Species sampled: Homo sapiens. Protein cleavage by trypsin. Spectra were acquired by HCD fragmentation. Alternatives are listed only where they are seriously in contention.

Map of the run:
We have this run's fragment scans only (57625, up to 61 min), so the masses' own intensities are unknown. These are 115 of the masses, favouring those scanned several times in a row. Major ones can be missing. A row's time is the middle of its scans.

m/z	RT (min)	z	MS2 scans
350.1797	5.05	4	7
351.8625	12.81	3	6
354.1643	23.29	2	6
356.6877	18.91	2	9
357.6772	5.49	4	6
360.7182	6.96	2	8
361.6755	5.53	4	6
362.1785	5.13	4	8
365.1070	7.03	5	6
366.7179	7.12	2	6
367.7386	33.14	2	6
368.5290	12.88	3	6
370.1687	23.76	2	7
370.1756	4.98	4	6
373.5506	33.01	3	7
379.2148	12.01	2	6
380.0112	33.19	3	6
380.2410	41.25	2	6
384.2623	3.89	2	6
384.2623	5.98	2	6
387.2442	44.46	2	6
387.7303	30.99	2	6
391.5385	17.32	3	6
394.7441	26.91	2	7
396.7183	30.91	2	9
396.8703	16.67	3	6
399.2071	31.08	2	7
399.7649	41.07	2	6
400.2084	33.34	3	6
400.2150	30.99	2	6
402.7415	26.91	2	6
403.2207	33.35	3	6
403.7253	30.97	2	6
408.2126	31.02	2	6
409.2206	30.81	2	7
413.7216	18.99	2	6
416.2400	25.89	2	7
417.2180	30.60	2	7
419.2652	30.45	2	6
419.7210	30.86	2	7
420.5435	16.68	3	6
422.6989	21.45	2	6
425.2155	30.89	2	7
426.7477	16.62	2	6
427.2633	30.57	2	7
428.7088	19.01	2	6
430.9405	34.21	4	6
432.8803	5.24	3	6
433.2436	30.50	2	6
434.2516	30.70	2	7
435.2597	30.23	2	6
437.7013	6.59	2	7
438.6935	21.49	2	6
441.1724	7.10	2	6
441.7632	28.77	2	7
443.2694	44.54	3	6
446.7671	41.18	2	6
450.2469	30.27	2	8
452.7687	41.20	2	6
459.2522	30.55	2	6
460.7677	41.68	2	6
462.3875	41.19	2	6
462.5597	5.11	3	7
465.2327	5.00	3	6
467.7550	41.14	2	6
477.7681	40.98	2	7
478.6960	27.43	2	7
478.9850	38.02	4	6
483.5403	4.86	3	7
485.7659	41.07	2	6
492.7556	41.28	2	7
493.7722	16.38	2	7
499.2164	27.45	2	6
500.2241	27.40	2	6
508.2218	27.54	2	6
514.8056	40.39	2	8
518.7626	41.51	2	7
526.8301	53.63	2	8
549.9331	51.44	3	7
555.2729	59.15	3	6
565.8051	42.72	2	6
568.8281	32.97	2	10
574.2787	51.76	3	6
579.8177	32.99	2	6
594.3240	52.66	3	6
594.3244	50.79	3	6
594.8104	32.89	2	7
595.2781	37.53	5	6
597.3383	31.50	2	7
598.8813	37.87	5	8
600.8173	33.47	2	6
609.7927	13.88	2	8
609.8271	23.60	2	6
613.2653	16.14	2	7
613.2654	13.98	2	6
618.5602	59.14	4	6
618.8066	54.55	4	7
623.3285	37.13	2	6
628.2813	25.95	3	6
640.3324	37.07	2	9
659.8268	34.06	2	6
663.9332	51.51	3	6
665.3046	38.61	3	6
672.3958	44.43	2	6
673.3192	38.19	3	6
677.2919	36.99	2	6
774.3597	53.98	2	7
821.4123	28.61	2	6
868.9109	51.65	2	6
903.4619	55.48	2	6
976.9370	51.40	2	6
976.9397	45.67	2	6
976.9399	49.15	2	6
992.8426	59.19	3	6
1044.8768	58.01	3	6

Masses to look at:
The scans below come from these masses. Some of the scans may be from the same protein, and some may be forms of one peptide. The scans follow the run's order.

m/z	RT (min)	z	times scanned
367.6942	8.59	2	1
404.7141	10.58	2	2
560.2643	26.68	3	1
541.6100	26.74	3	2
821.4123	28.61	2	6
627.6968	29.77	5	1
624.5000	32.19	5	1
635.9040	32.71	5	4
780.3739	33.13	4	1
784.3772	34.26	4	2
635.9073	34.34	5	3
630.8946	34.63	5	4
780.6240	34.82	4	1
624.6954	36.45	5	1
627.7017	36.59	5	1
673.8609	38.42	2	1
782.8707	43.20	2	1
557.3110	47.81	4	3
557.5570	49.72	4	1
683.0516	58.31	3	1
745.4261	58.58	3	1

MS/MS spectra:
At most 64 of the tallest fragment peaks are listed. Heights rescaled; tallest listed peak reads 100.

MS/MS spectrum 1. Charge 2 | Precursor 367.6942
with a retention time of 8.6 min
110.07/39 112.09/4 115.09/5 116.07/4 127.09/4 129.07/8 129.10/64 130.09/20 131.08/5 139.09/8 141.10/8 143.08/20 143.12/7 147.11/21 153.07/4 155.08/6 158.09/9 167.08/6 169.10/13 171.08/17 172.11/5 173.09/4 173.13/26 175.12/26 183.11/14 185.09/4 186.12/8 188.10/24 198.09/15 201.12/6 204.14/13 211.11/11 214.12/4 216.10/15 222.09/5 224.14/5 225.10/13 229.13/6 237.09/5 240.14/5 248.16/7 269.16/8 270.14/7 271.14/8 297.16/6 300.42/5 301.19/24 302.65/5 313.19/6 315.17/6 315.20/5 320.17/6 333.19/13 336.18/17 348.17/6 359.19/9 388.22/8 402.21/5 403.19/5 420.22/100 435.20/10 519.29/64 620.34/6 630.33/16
Ions assigned: 175.12 is y(1) +R; 333.19 is y(3) +SA; 420.22 is y(4) +S; 519.29 is y(5) +V; 620.34 is y(6) +T; 216.10 is b(2) +NT; 315.17 is b(3) +V; 158.09 is y(1)-NH3; 229.13 is y(2)-NH3; 403.19 is y(4)-NH3; 198.09 is b(2)-H2O; 297.16 is b(3)-H2O; 188.10 is a(2); 112.09 is imm R-NH3
Candidate sequences: {"NTVSSAR": "near certain, 99%"}
Source protein: Actin-related protein 2/3 complex subunit 5 (ARPC5, O15511)

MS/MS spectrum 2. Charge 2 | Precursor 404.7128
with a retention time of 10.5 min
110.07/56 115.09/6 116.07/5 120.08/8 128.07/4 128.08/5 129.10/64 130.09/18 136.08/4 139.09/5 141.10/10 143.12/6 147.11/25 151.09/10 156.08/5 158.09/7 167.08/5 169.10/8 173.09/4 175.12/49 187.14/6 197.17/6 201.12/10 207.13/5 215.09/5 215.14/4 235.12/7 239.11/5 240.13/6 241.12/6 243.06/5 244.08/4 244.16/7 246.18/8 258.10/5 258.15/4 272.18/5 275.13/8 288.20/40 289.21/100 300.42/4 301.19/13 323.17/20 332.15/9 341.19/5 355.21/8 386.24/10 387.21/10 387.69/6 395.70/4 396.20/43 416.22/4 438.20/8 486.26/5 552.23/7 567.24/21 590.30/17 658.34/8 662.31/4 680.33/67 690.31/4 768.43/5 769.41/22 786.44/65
Ions assigned: 147.11 is y(1) +K; 244.16 is y(2) +P; 301.19 is y(3) +G; 438.20 is y(4) +D[Cation:Na]; 567.24 is y(5) +E; 680.33 is y(6) +L; 662.31 is b(6); 129.10 is y(1)-H2O; 130.09 is y(1)-NH3; 332.15 is y(6)-NH3²⁺; 396.20 is precursor-NH3²⁺
Candidate sequences: {"KLEDGPK + a sodium ion in place of a proton (+21.982 Da) (site open)": "very likely, 90%"}
Source protein: Elongation factor 1-alpha 1 (EEF1A1, P68104) (or a close relative)

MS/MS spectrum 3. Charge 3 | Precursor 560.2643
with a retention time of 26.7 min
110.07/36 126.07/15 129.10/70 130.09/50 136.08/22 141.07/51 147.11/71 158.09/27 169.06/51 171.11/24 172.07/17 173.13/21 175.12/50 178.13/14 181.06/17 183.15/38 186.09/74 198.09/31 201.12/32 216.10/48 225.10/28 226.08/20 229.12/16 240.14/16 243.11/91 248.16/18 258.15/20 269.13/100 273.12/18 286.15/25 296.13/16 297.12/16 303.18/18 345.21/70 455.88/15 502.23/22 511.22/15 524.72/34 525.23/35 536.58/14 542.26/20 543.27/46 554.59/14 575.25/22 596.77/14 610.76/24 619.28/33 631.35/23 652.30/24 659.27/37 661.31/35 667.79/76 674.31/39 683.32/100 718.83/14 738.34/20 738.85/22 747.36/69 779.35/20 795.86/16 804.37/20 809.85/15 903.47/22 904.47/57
Ions assigned: 147.11 is y(1) +K; 248.16 is y(2) +T; 345.21 is y(3) +P; 631.35 is y(6) +TAN; 683.32 is y(13)²⁺; 747.36 is y(15)²⁺ +GA; 804.37 is y(16)²⁺ +N; 536.58 is y(16)³⁺; 186.09 is b(2) +AN; 243.11 is b(3) +G; 129.10 is y(1)-H2O; 130.09 is y(1)-NH3; 674.31 is y(13)-H2O²⁺; 738.34 is y(15)-H2O²⁺; 795.86 is y(16)-NH3²⁺; 169.06 is b(2)-NH3; 225.10 is b(3)-H2O; 226.08 is b(3)-NH3; 296.13 is b(4)-H2O; 297.12 is b(4)-NH3; 158.09 is a(2); 554.59 is precursor-NH3³⁺; 172.07 is int(NG); 173.13 is int(IS-CO); 198.09 is int(SQ-H2O); 201.12 is int(IS); 216.10 is int(SQ); 273.12 is int(SQG); 738.85 is y(15)-H2O²⁺+i
Candidate sequences: {"ANGAPISQGVDTANPTK with a calcium ion in place of two protons (+37.947 Da); the site is not settled": "very likely, 90%"}

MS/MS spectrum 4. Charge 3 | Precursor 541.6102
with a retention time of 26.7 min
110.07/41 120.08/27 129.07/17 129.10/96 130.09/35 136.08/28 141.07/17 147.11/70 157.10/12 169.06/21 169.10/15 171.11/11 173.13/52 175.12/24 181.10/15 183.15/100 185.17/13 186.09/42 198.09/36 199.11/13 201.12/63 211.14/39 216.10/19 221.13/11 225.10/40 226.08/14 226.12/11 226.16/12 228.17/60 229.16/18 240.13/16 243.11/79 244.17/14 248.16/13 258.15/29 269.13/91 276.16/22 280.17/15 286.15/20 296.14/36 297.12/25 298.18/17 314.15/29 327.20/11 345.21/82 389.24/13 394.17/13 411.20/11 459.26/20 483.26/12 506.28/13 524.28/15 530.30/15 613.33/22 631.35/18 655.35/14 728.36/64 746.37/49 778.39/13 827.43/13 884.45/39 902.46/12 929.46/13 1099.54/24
Ions assigned: none
Candidate sequences: no confident match

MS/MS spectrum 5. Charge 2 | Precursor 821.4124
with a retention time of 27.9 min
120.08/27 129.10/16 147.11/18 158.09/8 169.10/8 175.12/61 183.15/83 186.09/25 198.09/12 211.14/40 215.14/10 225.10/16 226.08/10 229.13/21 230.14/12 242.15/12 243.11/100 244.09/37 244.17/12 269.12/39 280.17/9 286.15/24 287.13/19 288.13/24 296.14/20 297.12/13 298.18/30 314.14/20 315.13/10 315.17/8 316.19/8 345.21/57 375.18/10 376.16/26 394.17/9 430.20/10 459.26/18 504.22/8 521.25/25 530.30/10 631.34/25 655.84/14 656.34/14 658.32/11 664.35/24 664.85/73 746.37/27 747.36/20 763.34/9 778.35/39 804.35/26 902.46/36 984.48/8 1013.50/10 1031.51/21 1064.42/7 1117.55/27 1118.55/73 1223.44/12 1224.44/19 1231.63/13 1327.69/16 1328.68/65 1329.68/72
Compared with scan 3, the neutral mass is about 36.96 Da lighter. Shared peaks include that scan's b(2), b(3), y(1), y(3) and y(6). Moved by the same mass, divided by the ion's charge: scan 3's y(13)²⁺ to 664.85.
Ions assigned: 147.11 is y(1) +K; 345.21 is y(3) +PT; 459.26 is y(4) +N; 530.30 is y(5) +A; 631.34 is y(6) +T; 746.37 is y(7) +D; 902.46 is y(9) +GV; 1031.51 is y(10) +Q[Deamidated]; 1118.55 is y(11) +S; 1231.63 is y(12) +I; 1328.68 is y(13) +P; 664.85 is y(13)²⁺; 186.09 is b(2) +AN; 243.11 is b(3) +G; 314.14 is b(4) +A; 129.10 is y(1)-H2O; 1013.50 is y(10)-H2O; 655.84 is y(13)-H2O²⁺; 225.10 is b(3)-H2O; 226.08 is b(3)-NH3; 296.14 is b(4)-H2O; 297.12 is b(4)-NH3; 394.17 is b(5)-NH3; 158.09 is a(2); 286.15 is a(4); 169.10 is int(AP); 183.15 is int(PI-CO); 211.14 is int(PI); 280.17 is int(PIS-H2O); 298.18 is int(PIS); 656.34 is y(13)-H2O²⁺+i; 1329.68 is y(13)+i
Candidate sequences: {"ANGAPISQ[Deamidated]GVDTANPTK": "near certain, 98%"}

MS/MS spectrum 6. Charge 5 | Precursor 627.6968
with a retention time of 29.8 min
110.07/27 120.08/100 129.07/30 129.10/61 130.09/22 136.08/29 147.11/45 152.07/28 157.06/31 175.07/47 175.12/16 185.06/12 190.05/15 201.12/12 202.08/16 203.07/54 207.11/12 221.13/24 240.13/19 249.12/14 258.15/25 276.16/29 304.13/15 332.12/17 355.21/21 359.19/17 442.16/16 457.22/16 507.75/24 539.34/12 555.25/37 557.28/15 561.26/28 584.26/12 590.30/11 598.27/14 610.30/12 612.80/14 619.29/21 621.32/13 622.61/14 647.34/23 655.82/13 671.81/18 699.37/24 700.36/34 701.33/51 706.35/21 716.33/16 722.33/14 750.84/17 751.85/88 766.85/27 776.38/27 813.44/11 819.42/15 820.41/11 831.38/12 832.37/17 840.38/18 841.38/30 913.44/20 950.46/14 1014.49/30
Ions assigned: 147.11 is y(1) +K; 276.16 is y(2) +E; 819.42 is y(14)²⁺; 258.15 is b(2) +KE; 359.19 is b(3) +T; 561.26 is b(4) +W[Oxidation]; 129.10 is y(1)-H2O; 130.09 is y(1)-NH3; 249.12 is y(4)-NH3²⁺; 1014.49 is y(17)-H2O²⁺; 240.13 is b(2)-H2O; 110.07 is imm H; 120.08 is imm F
Candidate sequences: {"KETW[Oxidation]QQGNTFTC[Carbamidomethyl]SVLHEGLHNHHTEK": "long shot, 25%"}

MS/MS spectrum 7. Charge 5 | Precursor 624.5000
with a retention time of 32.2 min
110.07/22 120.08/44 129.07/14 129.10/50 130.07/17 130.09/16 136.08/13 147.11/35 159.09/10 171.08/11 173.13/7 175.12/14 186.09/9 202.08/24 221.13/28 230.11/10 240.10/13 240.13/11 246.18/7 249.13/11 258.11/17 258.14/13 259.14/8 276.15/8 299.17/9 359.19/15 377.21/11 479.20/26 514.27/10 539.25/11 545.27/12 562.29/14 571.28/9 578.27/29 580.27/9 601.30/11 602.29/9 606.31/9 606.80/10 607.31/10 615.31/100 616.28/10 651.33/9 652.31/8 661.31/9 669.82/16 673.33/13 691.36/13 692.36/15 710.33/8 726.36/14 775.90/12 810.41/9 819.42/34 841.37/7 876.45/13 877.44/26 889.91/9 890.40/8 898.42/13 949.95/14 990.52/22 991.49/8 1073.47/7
Ions assigned: 147.11 is y(1) +K; 276.15 is y(2) +E; 377.21 is y(3) +T; 514.27 is y(4) +H; 651.33 is y(5) +H; 601.30 is y(10)²⁺; 669.82 is y(11)²⁺ +H; 726.36 is y(12)²⁺ +L; 775.90 is y(13)²⁺ +V; 819.42 is y(14)²⁺ +S; 949.95 is y(16)²⁺ +TC[Carbamidomethyl]; 258.14 is b(2) +KE; 359.19 is b(3) +T; 545.27 is b(4) +W; 673.33 is b(5) +Q; 661.31 is b(11)²⁺; 129.10 is y(1)-H2O; 130.09 is y(1)-NH3; 130.07 is y(2)-NH3²⁺; 249.13 is y(4)-NH3²⁺; 810.41 is y(14)-H2O²⁺; 240.13 is b(2)-H2O; 602.29 is b(10)-NH3²⁺; 652.31 is b(11)-H2O²⁺; 110.07 is imm H; 120.08 is imm F; 159.09 is imm W
Candidate sequences: {"KETWQQGNTFTC[Carbamidomethyl]SVLHEGLHNHHTEK": "near certain, 99%"}

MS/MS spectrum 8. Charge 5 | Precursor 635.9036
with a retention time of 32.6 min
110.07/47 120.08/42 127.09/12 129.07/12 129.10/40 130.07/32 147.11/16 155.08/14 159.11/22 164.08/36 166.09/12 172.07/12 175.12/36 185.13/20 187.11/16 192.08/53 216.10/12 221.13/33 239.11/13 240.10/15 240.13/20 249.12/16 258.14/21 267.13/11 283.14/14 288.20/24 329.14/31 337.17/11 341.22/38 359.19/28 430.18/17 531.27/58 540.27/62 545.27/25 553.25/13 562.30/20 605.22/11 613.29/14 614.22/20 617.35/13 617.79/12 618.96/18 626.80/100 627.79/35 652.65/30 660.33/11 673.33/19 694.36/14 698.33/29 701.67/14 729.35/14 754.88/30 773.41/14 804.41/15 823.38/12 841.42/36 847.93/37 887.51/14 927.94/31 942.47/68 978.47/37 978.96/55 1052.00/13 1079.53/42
Ions assigned: 147.11 is y(1) +K; 698.33 is y(11)²⁺; 754.88 is y(12)²⁺ +L; 804.41 is y(13)²⁺ +V; 847.93 is y(14)²⁺ +S; 927.94 is y(15)²⁺ +C[Carbamidomethyl]; 618.96 is y(15)³⁺; 978.47 is y(16)²⁺ +T; 652.65 is y(16)³⁺; 1052.00 is y(17)²⁺ +F; 701.67 is y(17)³⁺; 258.14 is b(2) +KE; 359.19 is b(3) +T; 545.27 is b(4) +W; 673.33 is b(5) +Q; 337.17 is b(5)²⁺; 823.38 is b(21)³⁺; 129.10 is y(1)-H2O; 249.12 is y(4)-NH3²⁺; 240.13 is b(2)-H2O; 110.07 is imm H; 120.08 is imm F; 978.96 is y(16)²⁺+i
Candidate sequences: {"KETWQQGNTFTC[Carbamidomethyl]SVLHEGLHNH[Carbamidomethyl]HTEK": "long shot, 10%", "KETWQQGNTFTC[Carbamidomethyl]SVLHEGLHNHH[Carbamidomethyl]TEK": "long shot, 10%", "KETWQQGNTFTC[Carbamidomethyl]SVLHEGLH[Carbamidomethyl]NHHTEK": "long shot, 10%", "KETWQQGNTFTC[Carbamidomethyl]SVLH[Carbamidomethyl]EGLHNHHTEK": "long shot, 5%"}

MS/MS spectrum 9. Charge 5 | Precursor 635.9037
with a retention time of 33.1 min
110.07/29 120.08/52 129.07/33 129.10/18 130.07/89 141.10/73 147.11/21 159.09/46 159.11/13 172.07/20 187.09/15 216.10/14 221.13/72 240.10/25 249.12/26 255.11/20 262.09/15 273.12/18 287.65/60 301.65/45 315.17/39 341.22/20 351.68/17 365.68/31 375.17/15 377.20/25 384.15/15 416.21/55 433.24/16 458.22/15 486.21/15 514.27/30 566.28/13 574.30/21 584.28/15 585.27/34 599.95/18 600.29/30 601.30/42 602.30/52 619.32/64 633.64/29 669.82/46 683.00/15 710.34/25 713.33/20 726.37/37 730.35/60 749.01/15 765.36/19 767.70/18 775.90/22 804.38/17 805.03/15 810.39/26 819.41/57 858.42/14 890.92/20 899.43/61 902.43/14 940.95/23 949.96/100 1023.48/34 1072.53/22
Relative to scan 7, this peptide measures about 57.02 Da heavier. The peaks in common include that scan's y(3), y(4), y(10)²⁺, y(11)²⁺, y(12)²⁺, y(13)²⁺, y(14)²⁺ and y(16)²⁺. Moved by the same mass: scan 7's b(2) to 315.17, b(3) to 416.21, b(4) to 602.30, b(5) to 730.35.
Ions assigned: 147.11 is y(1) +K; 377.20 is y(3) +TE; 514.27 is y(4) +H; 765.36 is y(6) +NH; 902.43 is y(7) +H; 1072.53 is y(9) +GL; 601.30 is y(10)²⁺ +E; 669.82 is y(11)²⁺ +H; 726.37 is y(12)²⁺ +L; 775.90 is y(13)²⁺ +V; 819.41 is y(14)²⁺ +S; 899.43 is y(15)²⁺ +C[Carbamidomethyl]; 599.95 is y(15)³⁺; 949.96 is y(16)²⁺ +T; 633.64 is y(16)³⁺; 1023.48 is y(17)²⁺ +F; 315.17 is b(2) +[Carbamidomethyl]-KE; 416.21 is b(3) +T; 602.30 is b(4) +W; 301.65 is b(4)²⁺; 730.35 is b(5) +Q; 365.68 is b(5)²⁺; 858.42 is b(6) +Q; 458.22 is b(7)²⁺ +G; 804.38 is b(20)³⁺; 129.10 is y(1)-H2O; 130.07 is y(2)-NH3²⁺; 249.12 is y(4)-NH3²⁺; 890.92 is y(15)-NH3²⁺; 940.95 is y(16)-H2O²⁺; 584.28 is b(4)-H2O; 585.27 is b(4)-NH3; 713.33 is b(5)-NH3; 574.30 is a(4); 172.07 is int(GN); 216.10 is int(NT); 255.11 is int(GNT-H2O); 262.09 is int(TC[Carbamidomethyl]); 273.12 is int(GNT); 110.07 is imm H; 120.08 is imm F; 159.09 is imm W; 600.29 is y(15)³⁺+i
Candidate sequences: {"[Carbamidomethyl]-KETWQQGNTFTC[Carbamidomethyl]SVLHEGLHNHHTEK": "likely, 65%", "K[Carbamidomethyl]ETWQQGNTFTC[Carbamidomethyl]SVLHEGLHNHHTEK": "long shot, 5%"}

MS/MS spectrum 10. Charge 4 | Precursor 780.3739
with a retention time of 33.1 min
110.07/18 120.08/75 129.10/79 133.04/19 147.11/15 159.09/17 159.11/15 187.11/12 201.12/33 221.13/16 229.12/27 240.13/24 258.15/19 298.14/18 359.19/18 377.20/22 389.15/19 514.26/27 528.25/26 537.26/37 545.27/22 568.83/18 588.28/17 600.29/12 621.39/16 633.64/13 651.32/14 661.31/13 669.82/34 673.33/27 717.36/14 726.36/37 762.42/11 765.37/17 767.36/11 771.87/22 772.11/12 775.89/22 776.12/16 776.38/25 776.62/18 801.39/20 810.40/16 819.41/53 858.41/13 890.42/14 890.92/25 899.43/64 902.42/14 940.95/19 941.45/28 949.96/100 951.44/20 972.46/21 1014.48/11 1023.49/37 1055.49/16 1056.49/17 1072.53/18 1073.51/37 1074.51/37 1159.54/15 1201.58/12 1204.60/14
Same neutral mass as scan 7, at another charge. Recurring here: that scan's y(3), y(4), y(5), y(11)²⁺, y(12)²⁺, y(13)²⁺, y(14)²⁺ and y(16)²⁺.
Ions assigned: 147.11 is y(1) +K; 377.20 is y(3) +TE; 514.26 is y(4) +H; 651.32 is y(5) +H; 765.37 is y(6) +N; 902.42 is y(7) +H; 1072.53 is y(9) +GL; 1201.58 is y(10) +E; 669.82 is y(11)²⁺ +H; 726.36 is y(12)²⁺ +L; 775.89 is y(13)²⁺ +V; 819.41 is y(14)²⁺ +S; 899.43 is y(15)²⁺ +C[Carbamidomethyl]; 949.96 is y(16)²⁺ +T; 633.64 is y(16)³⁺; 1023.49 is y(17)²⁺ +F; 1159.54 is y(20)²⁺ +GNT; 258.15 is b(2) +KE; 359.19 is b(3) +T; 545.27 is b(4) +W; 673.33 is b(5) +Q; 801.39 is b(6) +Q; 858.41 is b(7) +G; 972.46 is b(8) +N; 1073.51 is b(9) +T; 537.26 is b(9)²⁺; 661.31 is b(11)²⁺ +FT; 890.92 is b(15)²⁺; 129.10 is y(1)-H2O; 717.36 is y(12)-H2O²⁺; 890.42 is y(15)-H2O²⁺; 940.95 is y(16)-H2O²⁺; 941.45 is y(16)-NH3²⁺; 1014.48 is y(17)-H2O²⁺; 240.13 is b(2)-H2O; 528.25 is b(4)-NH3; 1055.49 is b(9)-H2O; 776.12 is precursor-NH3⁴⁺; 159.11 is int(SV-CO); 187.11 is int(SV); 110.07 is imm H; 120.08 is imm F; 133.04 is imm C(cam); 159.09 is imm W; 1056.49 is b(9)-H2O+i; 1074.51 is b(9)+i
Candidate sequences: {"KETWQQGNTFTC[Carbamidomethyl]SVLHEGLHNHHTEK": "near certain, 99%"}

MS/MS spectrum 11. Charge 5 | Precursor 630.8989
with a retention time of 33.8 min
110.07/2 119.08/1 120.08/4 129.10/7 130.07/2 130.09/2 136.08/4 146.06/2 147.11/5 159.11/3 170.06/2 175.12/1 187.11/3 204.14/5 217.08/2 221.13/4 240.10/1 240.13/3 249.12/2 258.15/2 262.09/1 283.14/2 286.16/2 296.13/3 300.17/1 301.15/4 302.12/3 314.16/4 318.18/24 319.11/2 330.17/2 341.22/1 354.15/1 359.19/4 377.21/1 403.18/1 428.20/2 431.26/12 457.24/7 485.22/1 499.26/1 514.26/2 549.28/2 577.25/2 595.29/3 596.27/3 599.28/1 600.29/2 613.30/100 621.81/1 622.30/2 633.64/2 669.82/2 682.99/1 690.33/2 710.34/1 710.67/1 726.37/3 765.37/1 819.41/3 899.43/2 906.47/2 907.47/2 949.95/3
Ions assigned: 147.11 is y(1) +K; 377.21 is y(3) +TE; 514.26 is y(4) +H; 765.37 is y(6) +NH; 669.82 is y(11)²⁺; 726.37 is y(12)²⁺ +L; 819.41 is y(14)²⁺ +SV; 899.43 is y(15)²⁺ +C[Carbamidomethyl]; 949.95 is y(16)²⁺ +T; 633.64 is y(16)³⁺; 258.15 is b(2) +KE; 359.19 is b(3) +T; 129.10 is y(1)-H2O; 130.09 is y(1)-NH3; 249.12 is y(4)-NH3²⁺; 499.26 is y(8)-H2O²⁺; 240.13 is b(2)-H2O; 110.07 is imm H; 120.08 is imm F
Candidate sequences: {"KETW[Dioxidation]QQGNTFTC[Carbamidomethyl]SVLHEGLHNHHTEK": "long shot, 35%"}

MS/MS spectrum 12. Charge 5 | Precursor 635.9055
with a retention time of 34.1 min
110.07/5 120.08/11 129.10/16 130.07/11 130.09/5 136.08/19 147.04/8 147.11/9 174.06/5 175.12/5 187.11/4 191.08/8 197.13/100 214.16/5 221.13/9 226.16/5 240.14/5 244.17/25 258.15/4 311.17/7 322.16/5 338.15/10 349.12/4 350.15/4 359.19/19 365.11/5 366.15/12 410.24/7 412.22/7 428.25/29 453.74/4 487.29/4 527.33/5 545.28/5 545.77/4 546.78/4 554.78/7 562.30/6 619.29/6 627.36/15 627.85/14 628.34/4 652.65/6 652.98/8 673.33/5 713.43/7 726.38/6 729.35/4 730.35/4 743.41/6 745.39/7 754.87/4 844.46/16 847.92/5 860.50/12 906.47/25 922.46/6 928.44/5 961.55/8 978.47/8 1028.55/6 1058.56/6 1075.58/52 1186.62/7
Ions assigned: 147.11 is y(1) +K; 754.87 is y(12)²⁺; 847.92 is y(14)²⁺ +SV; 978.47 is y(16)²⁺ +TC[Carbamidomethyl]; 652.65 is y(16)³⁺; 258.15 is b(2) +KE; 359.19 is b(3) +T; 545.28 is b(4) +W; 673.33 is b(5) +Q; 129.10 is y(1)-H2O; 130.09 is y(1)-NH3; 130.07 is y(2)-NH3²⁺; 240.14 is b(2)-H2O; 110.07 is imm H; 120.08 is imm F; 652.98 is y(16)³⁺+i
Candidate sequences: {"KETWQQGNTFTC[Carbamidomethyl]SVLHEGLHNH[Carbamidomethyl]HTEK": "long shot, 10%", "KETWQQGNTFTC[Carbamidomethyl]SVLHEGLHNHH[Carbamidomethyl]TEK": "long shot, 10%", "KETWQQGNTFTC[Carbamidomethyl]SVLHEGLH[Carbamidomethyl]NHHTEK": "long shot, 10%", "KETWQQGNTFTC[Carbamidomethyl]SVLH[Carbamidomethyl]EGLHNHHTEK": "long shot, 5%"}

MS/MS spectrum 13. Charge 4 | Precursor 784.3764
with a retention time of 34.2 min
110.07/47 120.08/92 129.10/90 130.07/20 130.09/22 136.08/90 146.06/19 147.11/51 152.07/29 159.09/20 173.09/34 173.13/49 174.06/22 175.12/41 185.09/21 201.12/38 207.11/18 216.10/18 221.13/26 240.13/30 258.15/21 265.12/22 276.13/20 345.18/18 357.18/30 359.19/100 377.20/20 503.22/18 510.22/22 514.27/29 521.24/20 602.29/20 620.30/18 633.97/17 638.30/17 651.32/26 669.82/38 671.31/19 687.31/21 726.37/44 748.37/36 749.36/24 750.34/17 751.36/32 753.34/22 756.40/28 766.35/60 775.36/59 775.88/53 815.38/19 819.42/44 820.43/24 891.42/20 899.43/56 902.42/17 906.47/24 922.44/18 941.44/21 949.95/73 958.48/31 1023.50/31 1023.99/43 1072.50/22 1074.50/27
Against scan 10, the neutral mass is about 16.01 Da heavier. Recurring here: scan 10's y(5), y(7), y(11)²⁺, y(12)²⁺, y(14)²⁺, y(15)²⁺, y(16)²⁺ and y(17)²⁺.
Ions assigned: 147.11 is y(1) +K; 377.20 is y(3) +TE; 514.27 is y(4) +H; 651.32 is y(5) +H; 902.42 is y(7) +HN; 669.82 is y(11)²⁺; 726.37 is y(12)²⁺ +L; 819.42 is y(14)²⁺ +SV; 899.43 is y(15)²⁺ +C[Carbamidomethyl]; 949.95 is y(16)²⁺ +T; 1023.50 is y(17)²⁺ +F; 258.15 is b(2) +KE; 359.19 is b(3) +T; 129.10 is y(1)-H2O; 130.09 is y(1)-NH3; 941.44 is y(16)-NH3²⁺; 240.13 is b(2)-H2O; 671.31 is b(5)-H2O; 110.07 is imm H; 120.08 is imm F; 159.09 is imm W; 1023.99 is y(17)²⁺+i
Candidate sequences: {"KETW[Oxidation]QQGNTFTC[Carbamidomethyl]SVLHEGLHNHHTEK": "toss-up, 60%"}

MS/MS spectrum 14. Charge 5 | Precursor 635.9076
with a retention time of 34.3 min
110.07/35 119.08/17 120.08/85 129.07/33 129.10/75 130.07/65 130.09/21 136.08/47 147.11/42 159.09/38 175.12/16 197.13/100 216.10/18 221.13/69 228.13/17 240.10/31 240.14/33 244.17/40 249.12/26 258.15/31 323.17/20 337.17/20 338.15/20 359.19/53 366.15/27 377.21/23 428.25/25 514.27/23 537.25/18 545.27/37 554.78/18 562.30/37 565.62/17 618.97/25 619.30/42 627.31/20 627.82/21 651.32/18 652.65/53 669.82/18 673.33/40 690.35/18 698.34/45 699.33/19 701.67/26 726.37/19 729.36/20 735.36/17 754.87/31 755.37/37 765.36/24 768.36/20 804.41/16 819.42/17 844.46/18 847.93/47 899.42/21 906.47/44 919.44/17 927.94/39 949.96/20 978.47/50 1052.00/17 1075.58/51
Ions assigned: 147.11 is y(1) +K; 377.21 is y(3) +TE; 514.27 is y(4) +H; 651.32 is y(5) +H; 765.36 is y(6) +N; 698.34 is y(11)²⁺; 754.87 is y(12)²⁺ +L; 804.41 is y(13)²⁺ +V; 847.93 is y(14)²⁺ +S; 565.62 is y(14)³⁺; 927.94 is y(15)²⁺ +C[Carbamidomethyl]; 618.97 is y(15)³⁺; 978.47 is y(16)²⁺ +T; 652.65 is y(16)³⁺; 1052.00 is y(17)²⁺ +F; 701.67 is y(17)³⁺; 735.36 is y(18)³⁺ +T; 258.15 is b(2) +KE; 359.19 is b(3) +T; 545.27 is b(4) +W; 673.33 is b(5) +Q; 337.17 is b(5)²⁺; 537.25 is b(9)²⁺; 129.10 is y(1)-H2O; 130.09 is y(1)-NH3; 130.07 is y(2)-NH3²⁺; 249.12 is y(4)-NH3²⁺; 919.44 is y(15)-NH3²⁺; 240.14 is b(2)-H2O; 216.10 is int(NT); 110.07 is imm H; 120.08 is imm F; 159.09 is imm W; 619.30 is y(15)³⁺+i; 755.37 is y(12)²⁺+i
Candidate sequences: {"KETWQQGNTFTC[Carbamidomethyl]SVLHEGLH[Carbamidomethyl]NHHTEK": "long shot, 35%", "KETWQQGNTFTC[Carbamidomethyl]SVLH[Carbamidomethyl]EGLHNHHTEK": "long shot, 25%", "KETWQQGNTFTC[Carbamidomethyl]SVLHE[Carbamidomethyl]GLHNHHTEK": "long shot, 10%"}

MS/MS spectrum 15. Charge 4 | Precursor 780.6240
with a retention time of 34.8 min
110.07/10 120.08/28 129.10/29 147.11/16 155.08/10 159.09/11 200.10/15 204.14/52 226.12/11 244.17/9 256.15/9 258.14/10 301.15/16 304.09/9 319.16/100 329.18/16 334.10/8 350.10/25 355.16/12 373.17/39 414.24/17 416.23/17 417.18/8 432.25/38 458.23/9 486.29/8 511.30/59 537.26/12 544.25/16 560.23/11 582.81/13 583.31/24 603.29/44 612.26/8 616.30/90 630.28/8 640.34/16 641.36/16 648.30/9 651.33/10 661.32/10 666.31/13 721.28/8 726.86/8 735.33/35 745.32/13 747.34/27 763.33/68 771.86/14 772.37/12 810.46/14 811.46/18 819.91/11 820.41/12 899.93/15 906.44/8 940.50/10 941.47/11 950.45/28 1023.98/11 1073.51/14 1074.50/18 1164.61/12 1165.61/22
Relative to scan 10, this peptide measures about 1.00 Da heavier. Shared peaks include that scan's b(2), b(9), b(9)²⁺, b(11)²⁺, y(1) and y(5). Shifted by that mass, divided by the ion's charge: that scan's y(12)²⁺ to 726.86, y(14)²⁺ to 819.91, y(15)²⁺ to 899.93, y(16)²⁺ to 950.45.
Ions assigned: 147.11 is y(1) +K; 651.33 is y(5); 726.86 is y(12)²⁺; 819.91 is y(14)²⁺ +SV; 899.93 is y(15)²⁺ +C[Carbamidomethyl]; 950.45 is y(16)²⁺ +T; 1074.50 is y(18)²⁺ +TF; 258.14 is b(2) +KE; 1073.51 is b(9); 537.26 is b(9)²⁺; 661.32 is b(11)²⁺ +FT; 1023.98 is b(17)²⁺; 129.10 is y(1)-H2O; 110.07 is imm H; 120.08 is imm F; 159.09 is imm W; 820.41 is y(14)²⁺+i
Candidate sequences: {"KETWQQGNTFTC[Carbamidomethyl]SVLHEGLHN[Deamidated]HHTEK": "likely, 65%"}

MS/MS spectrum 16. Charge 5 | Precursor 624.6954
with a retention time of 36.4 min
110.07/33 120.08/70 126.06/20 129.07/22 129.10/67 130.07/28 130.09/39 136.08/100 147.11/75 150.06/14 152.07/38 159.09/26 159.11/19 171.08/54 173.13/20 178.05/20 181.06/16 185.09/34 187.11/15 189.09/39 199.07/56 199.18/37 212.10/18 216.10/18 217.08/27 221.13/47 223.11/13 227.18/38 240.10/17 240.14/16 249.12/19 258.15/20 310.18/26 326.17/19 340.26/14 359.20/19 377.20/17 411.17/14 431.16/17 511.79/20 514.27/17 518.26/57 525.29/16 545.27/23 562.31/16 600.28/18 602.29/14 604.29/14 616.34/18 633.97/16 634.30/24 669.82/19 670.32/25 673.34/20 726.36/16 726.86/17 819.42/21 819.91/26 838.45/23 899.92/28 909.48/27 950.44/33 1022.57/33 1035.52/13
Compared with scan 10, this peptide measures about 0.97 Da heavier. Shared peaks include scan 10's b(2), b(3), b(4), b(5), y(1), y(3) and y(4). Moved by the same mass, divided by the ion's charge: that scan's y(11)²⁺ to 670.32, y(12)²⁺ to 726.86, y(14)²⁺ to 819.91, y(15)²⁺ to 899.92, y(16)²⁺ to 950.44.
Ions assigned: 147.11 is y(1) +K; 377.20 is y(3) +TE; 514.27 is y(4) +H; 326.17 is y(5)²⁺ +H; 670.32 is y(11)²⁺; 726.86 is y(12)²⁺ +L; 819.91 is y(14)²⁺ +SV; 899.92 is y(15)²⁺ +C[Carbamidomethyl]; 600.28 is y(15)³⁺; 950.44 is y(16)²⁺ +T; 633.97 is y(16)³⁺; 258.15 is b(2) +KE; 359.20 is b(3) +T; 545.27 is b(4) +W; 673.34 is b(5) +Q; 129.10 is y(1)-H2O; 130.09 is y(1)-NH3; 130.07 is y(2)-NH3²⁺; 249.12 is y(4)-NH3²⁺; 634.30 is y(5)-NH3; 240.14 is b(2)-H2O; 602.29 is b(10)-NH3²⁺; 110.07 is imm H; 120.08 is imm F; 159.09 is imm W
Candidate sequences: {"KETWQQGNTFTC[Carbamidomethyl]SVLHEGLHN[Deamidated]HHTEK": "likely, 70%"}

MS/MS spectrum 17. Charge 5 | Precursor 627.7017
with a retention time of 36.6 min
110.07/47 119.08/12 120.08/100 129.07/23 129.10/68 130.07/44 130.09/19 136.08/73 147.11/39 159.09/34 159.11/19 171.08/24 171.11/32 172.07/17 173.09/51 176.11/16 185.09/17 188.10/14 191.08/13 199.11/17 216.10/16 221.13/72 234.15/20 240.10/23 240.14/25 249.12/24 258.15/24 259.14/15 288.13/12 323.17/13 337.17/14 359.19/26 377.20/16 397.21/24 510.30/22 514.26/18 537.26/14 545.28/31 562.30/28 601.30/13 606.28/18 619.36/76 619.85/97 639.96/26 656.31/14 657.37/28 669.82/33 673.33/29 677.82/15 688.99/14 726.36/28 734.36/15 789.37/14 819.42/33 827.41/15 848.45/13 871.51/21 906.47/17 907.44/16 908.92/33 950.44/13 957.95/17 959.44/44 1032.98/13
Ions assigned: 147.11 is y(1) +K; 377.20 is y(3) +TE; 514.26 is y(4) +H; 601.30 is y(10)²⁺; 677.82 is y(11)²⁺ +H[Oxidation]; 734.36 is y(12)²⁺ +L; 827.41 is y(14)²⁺ +SV; 907.44 is y(15)²⁺ +C[Carbamidomethyl]; 957.95 is y(16)²⁺ +T; 258.15 is b(2) +KE; 359.19 is b(3) +T; 545.28 is b(4) +W; 673.33 is b(5) +Q; 337.17 is b(5)²⁺; 537.26 is b(9)²⁺; 129.10 is y(1)-H2O; 130.09 is y(1)-NH3; 130.07 is y(2)-NH3²⁺; 249.12 is y(4)-NH3²⁺; 240.14 is b(2)-H2O; 656.31 is b(5)-NH3; 110.07 is imm H; 120.08 is imm F; 159.09 is imm W
Candidate sequences: {"KETWQQGNTFTC[Carbamidomethyl]SVLH[Oxidation]EGLHNHHTEK": "long shot, 35%", "KETWQQGNTFTC[Carbamidomethyl]SVLHEGLHNH[Oxidation]HTEK": "long shot, 15%", "KETWQQGNTFTC[Carbamidomethyl]SVLHEGLH[Oxidation]NHHTEK": "long shot, 15%"}

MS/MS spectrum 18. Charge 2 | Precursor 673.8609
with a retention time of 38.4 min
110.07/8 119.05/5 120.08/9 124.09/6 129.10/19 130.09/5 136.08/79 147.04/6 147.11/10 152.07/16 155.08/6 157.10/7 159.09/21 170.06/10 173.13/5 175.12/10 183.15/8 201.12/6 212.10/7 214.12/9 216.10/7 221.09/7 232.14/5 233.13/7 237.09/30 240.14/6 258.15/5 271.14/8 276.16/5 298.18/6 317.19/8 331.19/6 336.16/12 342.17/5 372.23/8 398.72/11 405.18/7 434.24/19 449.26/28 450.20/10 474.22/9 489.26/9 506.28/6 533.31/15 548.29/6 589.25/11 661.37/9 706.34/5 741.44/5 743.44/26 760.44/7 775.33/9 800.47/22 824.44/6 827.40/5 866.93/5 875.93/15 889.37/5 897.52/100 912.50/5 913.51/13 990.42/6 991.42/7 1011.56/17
Ions assigned: none
Candidate sequences: no peptide assigned

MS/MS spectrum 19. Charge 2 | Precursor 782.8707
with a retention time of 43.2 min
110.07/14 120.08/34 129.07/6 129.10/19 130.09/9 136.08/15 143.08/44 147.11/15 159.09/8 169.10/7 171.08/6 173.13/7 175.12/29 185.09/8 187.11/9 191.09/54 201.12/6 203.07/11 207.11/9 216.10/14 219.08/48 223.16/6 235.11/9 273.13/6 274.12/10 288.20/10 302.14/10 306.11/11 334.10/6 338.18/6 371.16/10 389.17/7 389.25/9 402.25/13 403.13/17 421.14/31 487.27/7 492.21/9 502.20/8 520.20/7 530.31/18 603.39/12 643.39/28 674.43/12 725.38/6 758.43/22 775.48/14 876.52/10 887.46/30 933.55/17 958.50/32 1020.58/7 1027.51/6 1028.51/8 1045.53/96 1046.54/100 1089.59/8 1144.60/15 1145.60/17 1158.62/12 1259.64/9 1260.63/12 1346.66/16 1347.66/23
Ions assigned: none
Candidate sequences: no confident match

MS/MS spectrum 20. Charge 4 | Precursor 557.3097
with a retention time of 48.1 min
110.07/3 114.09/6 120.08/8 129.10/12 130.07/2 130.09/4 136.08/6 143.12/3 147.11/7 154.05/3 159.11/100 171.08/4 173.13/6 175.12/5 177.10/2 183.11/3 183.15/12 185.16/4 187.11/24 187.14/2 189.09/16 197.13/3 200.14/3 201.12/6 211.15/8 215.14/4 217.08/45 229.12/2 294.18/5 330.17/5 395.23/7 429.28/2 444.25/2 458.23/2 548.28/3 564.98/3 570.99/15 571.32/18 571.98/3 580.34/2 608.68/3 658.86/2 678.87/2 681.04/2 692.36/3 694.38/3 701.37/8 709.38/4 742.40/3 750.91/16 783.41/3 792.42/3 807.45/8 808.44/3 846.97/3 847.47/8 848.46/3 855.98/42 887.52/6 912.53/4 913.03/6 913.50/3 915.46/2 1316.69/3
Ions assigned: 147.11 is y(1) +K; 294.18 is y(2) +F; 395.23 is y(3) +T; 580.34 is y(5) +GK; 701.37 is y(11)²⁺; 750.91 is y(12)²⁺ +V; 807.45 is y(13)²⁺ +I; 855.98 is y(14)²⁺ +P; 570.99 is y(14)³⁺; 912.53 is y(15)²⁺ +L; 187.11 is b(2) +SV; 129.10 is y(1)-H2O; 130.09 is y(1)-NH3; 692.36 is y(11)-H2O²⁺; 742.40 is y(12)-NH3²⁺; 846.97 is y(14)-H2O²⁺; 847.47 is y(14)-NH3²⁺; 159.11 is a(2); 183.15 is int(LP-CO); 189.09 is int(SE-CO); 211.15 is int(LP); 217.08 is int(SE); 110.07 is imm H; 120.08 is imm F; 571.32 is y(14)³⁺+i; 913.03 is y(15)²⁺+i
Candidate sequences: {"SVSELPIVHRDWLNGKTFK": "near certain, 99%"}

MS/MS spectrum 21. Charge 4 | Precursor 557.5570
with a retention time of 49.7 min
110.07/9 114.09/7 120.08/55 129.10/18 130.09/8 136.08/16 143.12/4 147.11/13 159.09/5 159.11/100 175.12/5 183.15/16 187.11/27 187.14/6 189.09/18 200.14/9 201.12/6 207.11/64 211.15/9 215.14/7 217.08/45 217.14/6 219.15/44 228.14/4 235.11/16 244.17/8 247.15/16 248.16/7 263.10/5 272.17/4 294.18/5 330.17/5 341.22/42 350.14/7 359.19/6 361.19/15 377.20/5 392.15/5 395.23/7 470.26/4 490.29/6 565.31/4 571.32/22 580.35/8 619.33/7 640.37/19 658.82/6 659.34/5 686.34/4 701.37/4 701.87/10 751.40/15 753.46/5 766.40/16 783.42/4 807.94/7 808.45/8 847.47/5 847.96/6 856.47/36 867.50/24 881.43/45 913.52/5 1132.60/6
Compared with scan 20, this peptide measures about 0.99 Da heavier. Recurring here: that scan's b(2), y(1), y(2), y(3) and y(5). Moved by the same mass, divided by the ion's charge: that scan's y(11)²⁺ to 701.87, y(12)²⁺ to 751.40, y(13)²⁺ to 807.94, y(14)²⁺ to 856.47, y(14)³⁺ to 571.32.
Ions assigned: 147.11 is y(1) +K; 294.18 is y(2) +F; 395.23 is y(3) +T; 580.35 is y(5) +GK; 701.87 is y(11)²⁺; 751.40 is y(12)²⁺ +V; 807.94 is y(13)²⁺ +I; 856.47 is y(14)²⁺ +P; 571.32 is y(14)³⁺; 187.11 is b(2) +SV; 129.10 is y(1)-H2O; 130.09 is y(1)-NH3; 847.47 is y(14)-H2O²⁺; 847.96 is y(14)-NH3²⁺; 701.37 is b(12)-H2O²⁺; 159.11 is a(2); 330.17 is int(SEL); 110.07 is imm H; 120.08 is imm F; 159.09 is imm W; 808.45 is y(13)²⁺+i
Candidate sequences: {"SVSELPIVHRDWLN[Deamidated]GKTFK": "very likely, 90%"}

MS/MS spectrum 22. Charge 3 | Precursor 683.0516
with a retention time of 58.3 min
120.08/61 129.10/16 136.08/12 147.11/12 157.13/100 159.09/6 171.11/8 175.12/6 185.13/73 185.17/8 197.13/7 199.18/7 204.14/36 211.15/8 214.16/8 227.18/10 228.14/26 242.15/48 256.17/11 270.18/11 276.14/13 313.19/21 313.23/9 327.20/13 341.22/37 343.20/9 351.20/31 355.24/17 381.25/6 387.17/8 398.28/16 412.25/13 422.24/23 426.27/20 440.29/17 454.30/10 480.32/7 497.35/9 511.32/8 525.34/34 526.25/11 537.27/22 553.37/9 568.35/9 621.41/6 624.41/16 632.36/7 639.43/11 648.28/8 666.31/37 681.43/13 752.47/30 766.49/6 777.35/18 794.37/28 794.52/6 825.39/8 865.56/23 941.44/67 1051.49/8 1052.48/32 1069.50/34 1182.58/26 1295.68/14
Ions assigned: 147.11 is y(1) +K; 422.24 is y(3) +M[Oxidation]K; 537.27 is y(4) +D; 227.18 is b(2) +LI; 355.24 is b(3) +Q; 412.25 is b(4) +G; 525.34 is b(5) +L; 624.41 is b(6) +V; 129.10 is y(1)-H2O; 199.18 is a(2)
Candidate sequences: {"LIQGLVLDHGARHPDM[Oxidation]KK with an M+3 precursor": "likely, 75%"}
Source protein: T-complex protein 1 subunit zeta-2 (CCT6B, Q92526), if the peptide is right

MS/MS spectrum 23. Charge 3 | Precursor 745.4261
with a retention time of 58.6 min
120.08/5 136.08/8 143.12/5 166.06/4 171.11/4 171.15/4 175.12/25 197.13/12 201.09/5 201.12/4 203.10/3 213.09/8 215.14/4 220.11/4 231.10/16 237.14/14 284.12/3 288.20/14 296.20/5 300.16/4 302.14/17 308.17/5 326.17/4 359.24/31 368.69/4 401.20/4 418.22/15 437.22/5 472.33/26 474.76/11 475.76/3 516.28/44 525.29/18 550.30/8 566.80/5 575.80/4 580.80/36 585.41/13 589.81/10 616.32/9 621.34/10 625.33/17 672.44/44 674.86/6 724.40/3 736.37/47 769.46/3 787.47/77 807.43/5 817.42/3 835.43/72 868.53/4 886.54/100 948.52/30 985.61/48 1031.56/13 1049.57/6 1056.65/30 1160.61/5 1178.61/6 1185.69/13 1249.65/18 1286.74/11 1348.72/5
Ions assigned: 175.12 is y(1) +R; 1056.65 is y(10); 1185.69 is y(11) +E; 1286.74 is y(12) +T; 237.14 is b(2) +VH; 308.17 is b(3) +A; 437.22 is b(4) +E; 550.30 is b(5) +L; 621.34 is b(6) +A; 736.37 is b(7) +D; 368.69 is b(7)²⁺; 835.43 is b(8) +V; 418.22 is b(8)²⁺; 948.52 is b(9) +L; 474.76 is b(9)²⁺; 1049.57 is b(10) +T; 525.29 is b(10)²⁺; 1178.61 is b(11) +E; 589.81 is b(11)²⁺; 817.42 is b(8)-H2O; 1031.56 is b(10)-H2O; 516.28 is b(10)-H2O²⁺; 1160.61 is b(11)-H2O; 580.80 is b(11)-H2O²⁺; 807.43 is a(8); 143.12 is int(AV-CO); 171.11 is int(AV); 197.13 is int(LT-H2O); 201.09 is int(AE); 203.10 is int(TE-CO); 213.09 is int(TE-H2O); 215.14 is int(LT); 231.10 is int(TE); 284.12 is int(VDS-H2O); 300.16 is int(LAD); 302.14 is int(VDS); 401.20 is int(VVDS)
Candidate sequences: {"VHAELADVLTEVVVDSVLAVR": "near certain, 99%"}
Source protein: T-complex protein 1 subunit zeta-2 (CCT6B, Q92526)

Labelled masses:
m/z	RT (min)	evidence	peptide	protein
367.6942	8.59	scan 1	NTVSSAR	ARPC5
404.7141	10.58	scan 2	KLEDGPK with a sodium ion in place of a proton (+21.982 Da); the site is not settled	EEF1A1 (or a close relative)
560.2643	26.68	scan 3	ANGAPISQGVDTANPTK and a calcium ion in place of two protons (+37.947 Da), position not fixed by the fragments	-
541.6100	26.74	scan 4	unknown	-
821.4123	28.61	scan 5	ANGAPISQ[Deamidated]GVDTANPTK	-
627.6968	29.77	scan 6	KETW[Oxidation]QQGNTFTC[Carbamidomethyl]SVLHEGLHNHHTEK (only a guess)	-
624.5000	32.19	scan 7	KETWQQGNTFTC[Carbamidomethyl]SVLHEGLHNHHTEK	-
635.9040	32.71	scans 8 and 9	[Carbamidomethyl]-KETWQQGNTFTC[Carbamidomethyl]SVLHEGLHNHHTEK (uncertain)	-
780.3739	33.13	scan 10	KETWQQGNTFTC[Carbamidomethyl]SVLHEGLHNHHTEK	-
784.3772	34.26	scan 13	KETW[Oxidation]QQGNTFTC[Carbamidomethyl]SVLHEGLHNHHTEK (uncertain)	-
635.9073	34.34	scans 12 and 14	KETWQQGNTFTC[Carbamidomethyl]SVLHEGLH[Carbamidomethyl]NHHTEK (only a guess)	-
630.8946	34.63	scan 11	KETW[Dioxidation]QQGNTFTC[Carbamidomethyl]SVLHEGLHNHHTEK (only a guess)	-
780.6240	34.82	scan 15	KETWQQGNTFTC[Carbamidomethyl]SVLHEGLHN[Deamidated]HHTEK (uncertain)	-
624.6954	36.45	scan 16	KETWQQGNTFTC[Carbamidomethyl]SVLHEGLHN[Deamidated]HHTEK (uncertain)	-
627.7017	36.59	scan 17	KETWQQGNTFTC[Carbamidomethyl]SVLH[Oxidation]EGLHNHHTEK (only a guess)	-
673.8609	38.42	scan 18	unknown	-
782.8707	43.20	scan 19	unknown	-
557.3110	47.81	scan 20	SVSELPIVHRDWLNGKTFK	-
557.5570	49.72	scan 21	SVSELPIVHRDWLN[Deamidated]GKTFK	-
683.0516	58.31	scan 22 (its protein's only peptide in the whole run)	LIQGLVLDHGARHPDM[Oxidation]KK with an M+3 precursor (uncertain)	CCT6B, if the peptide is right (rests on one peptide)
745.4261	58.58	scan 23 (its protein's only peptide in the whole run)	VHAELADVLTEVVVDSVLAVR	CCT6B (rests on one peptide)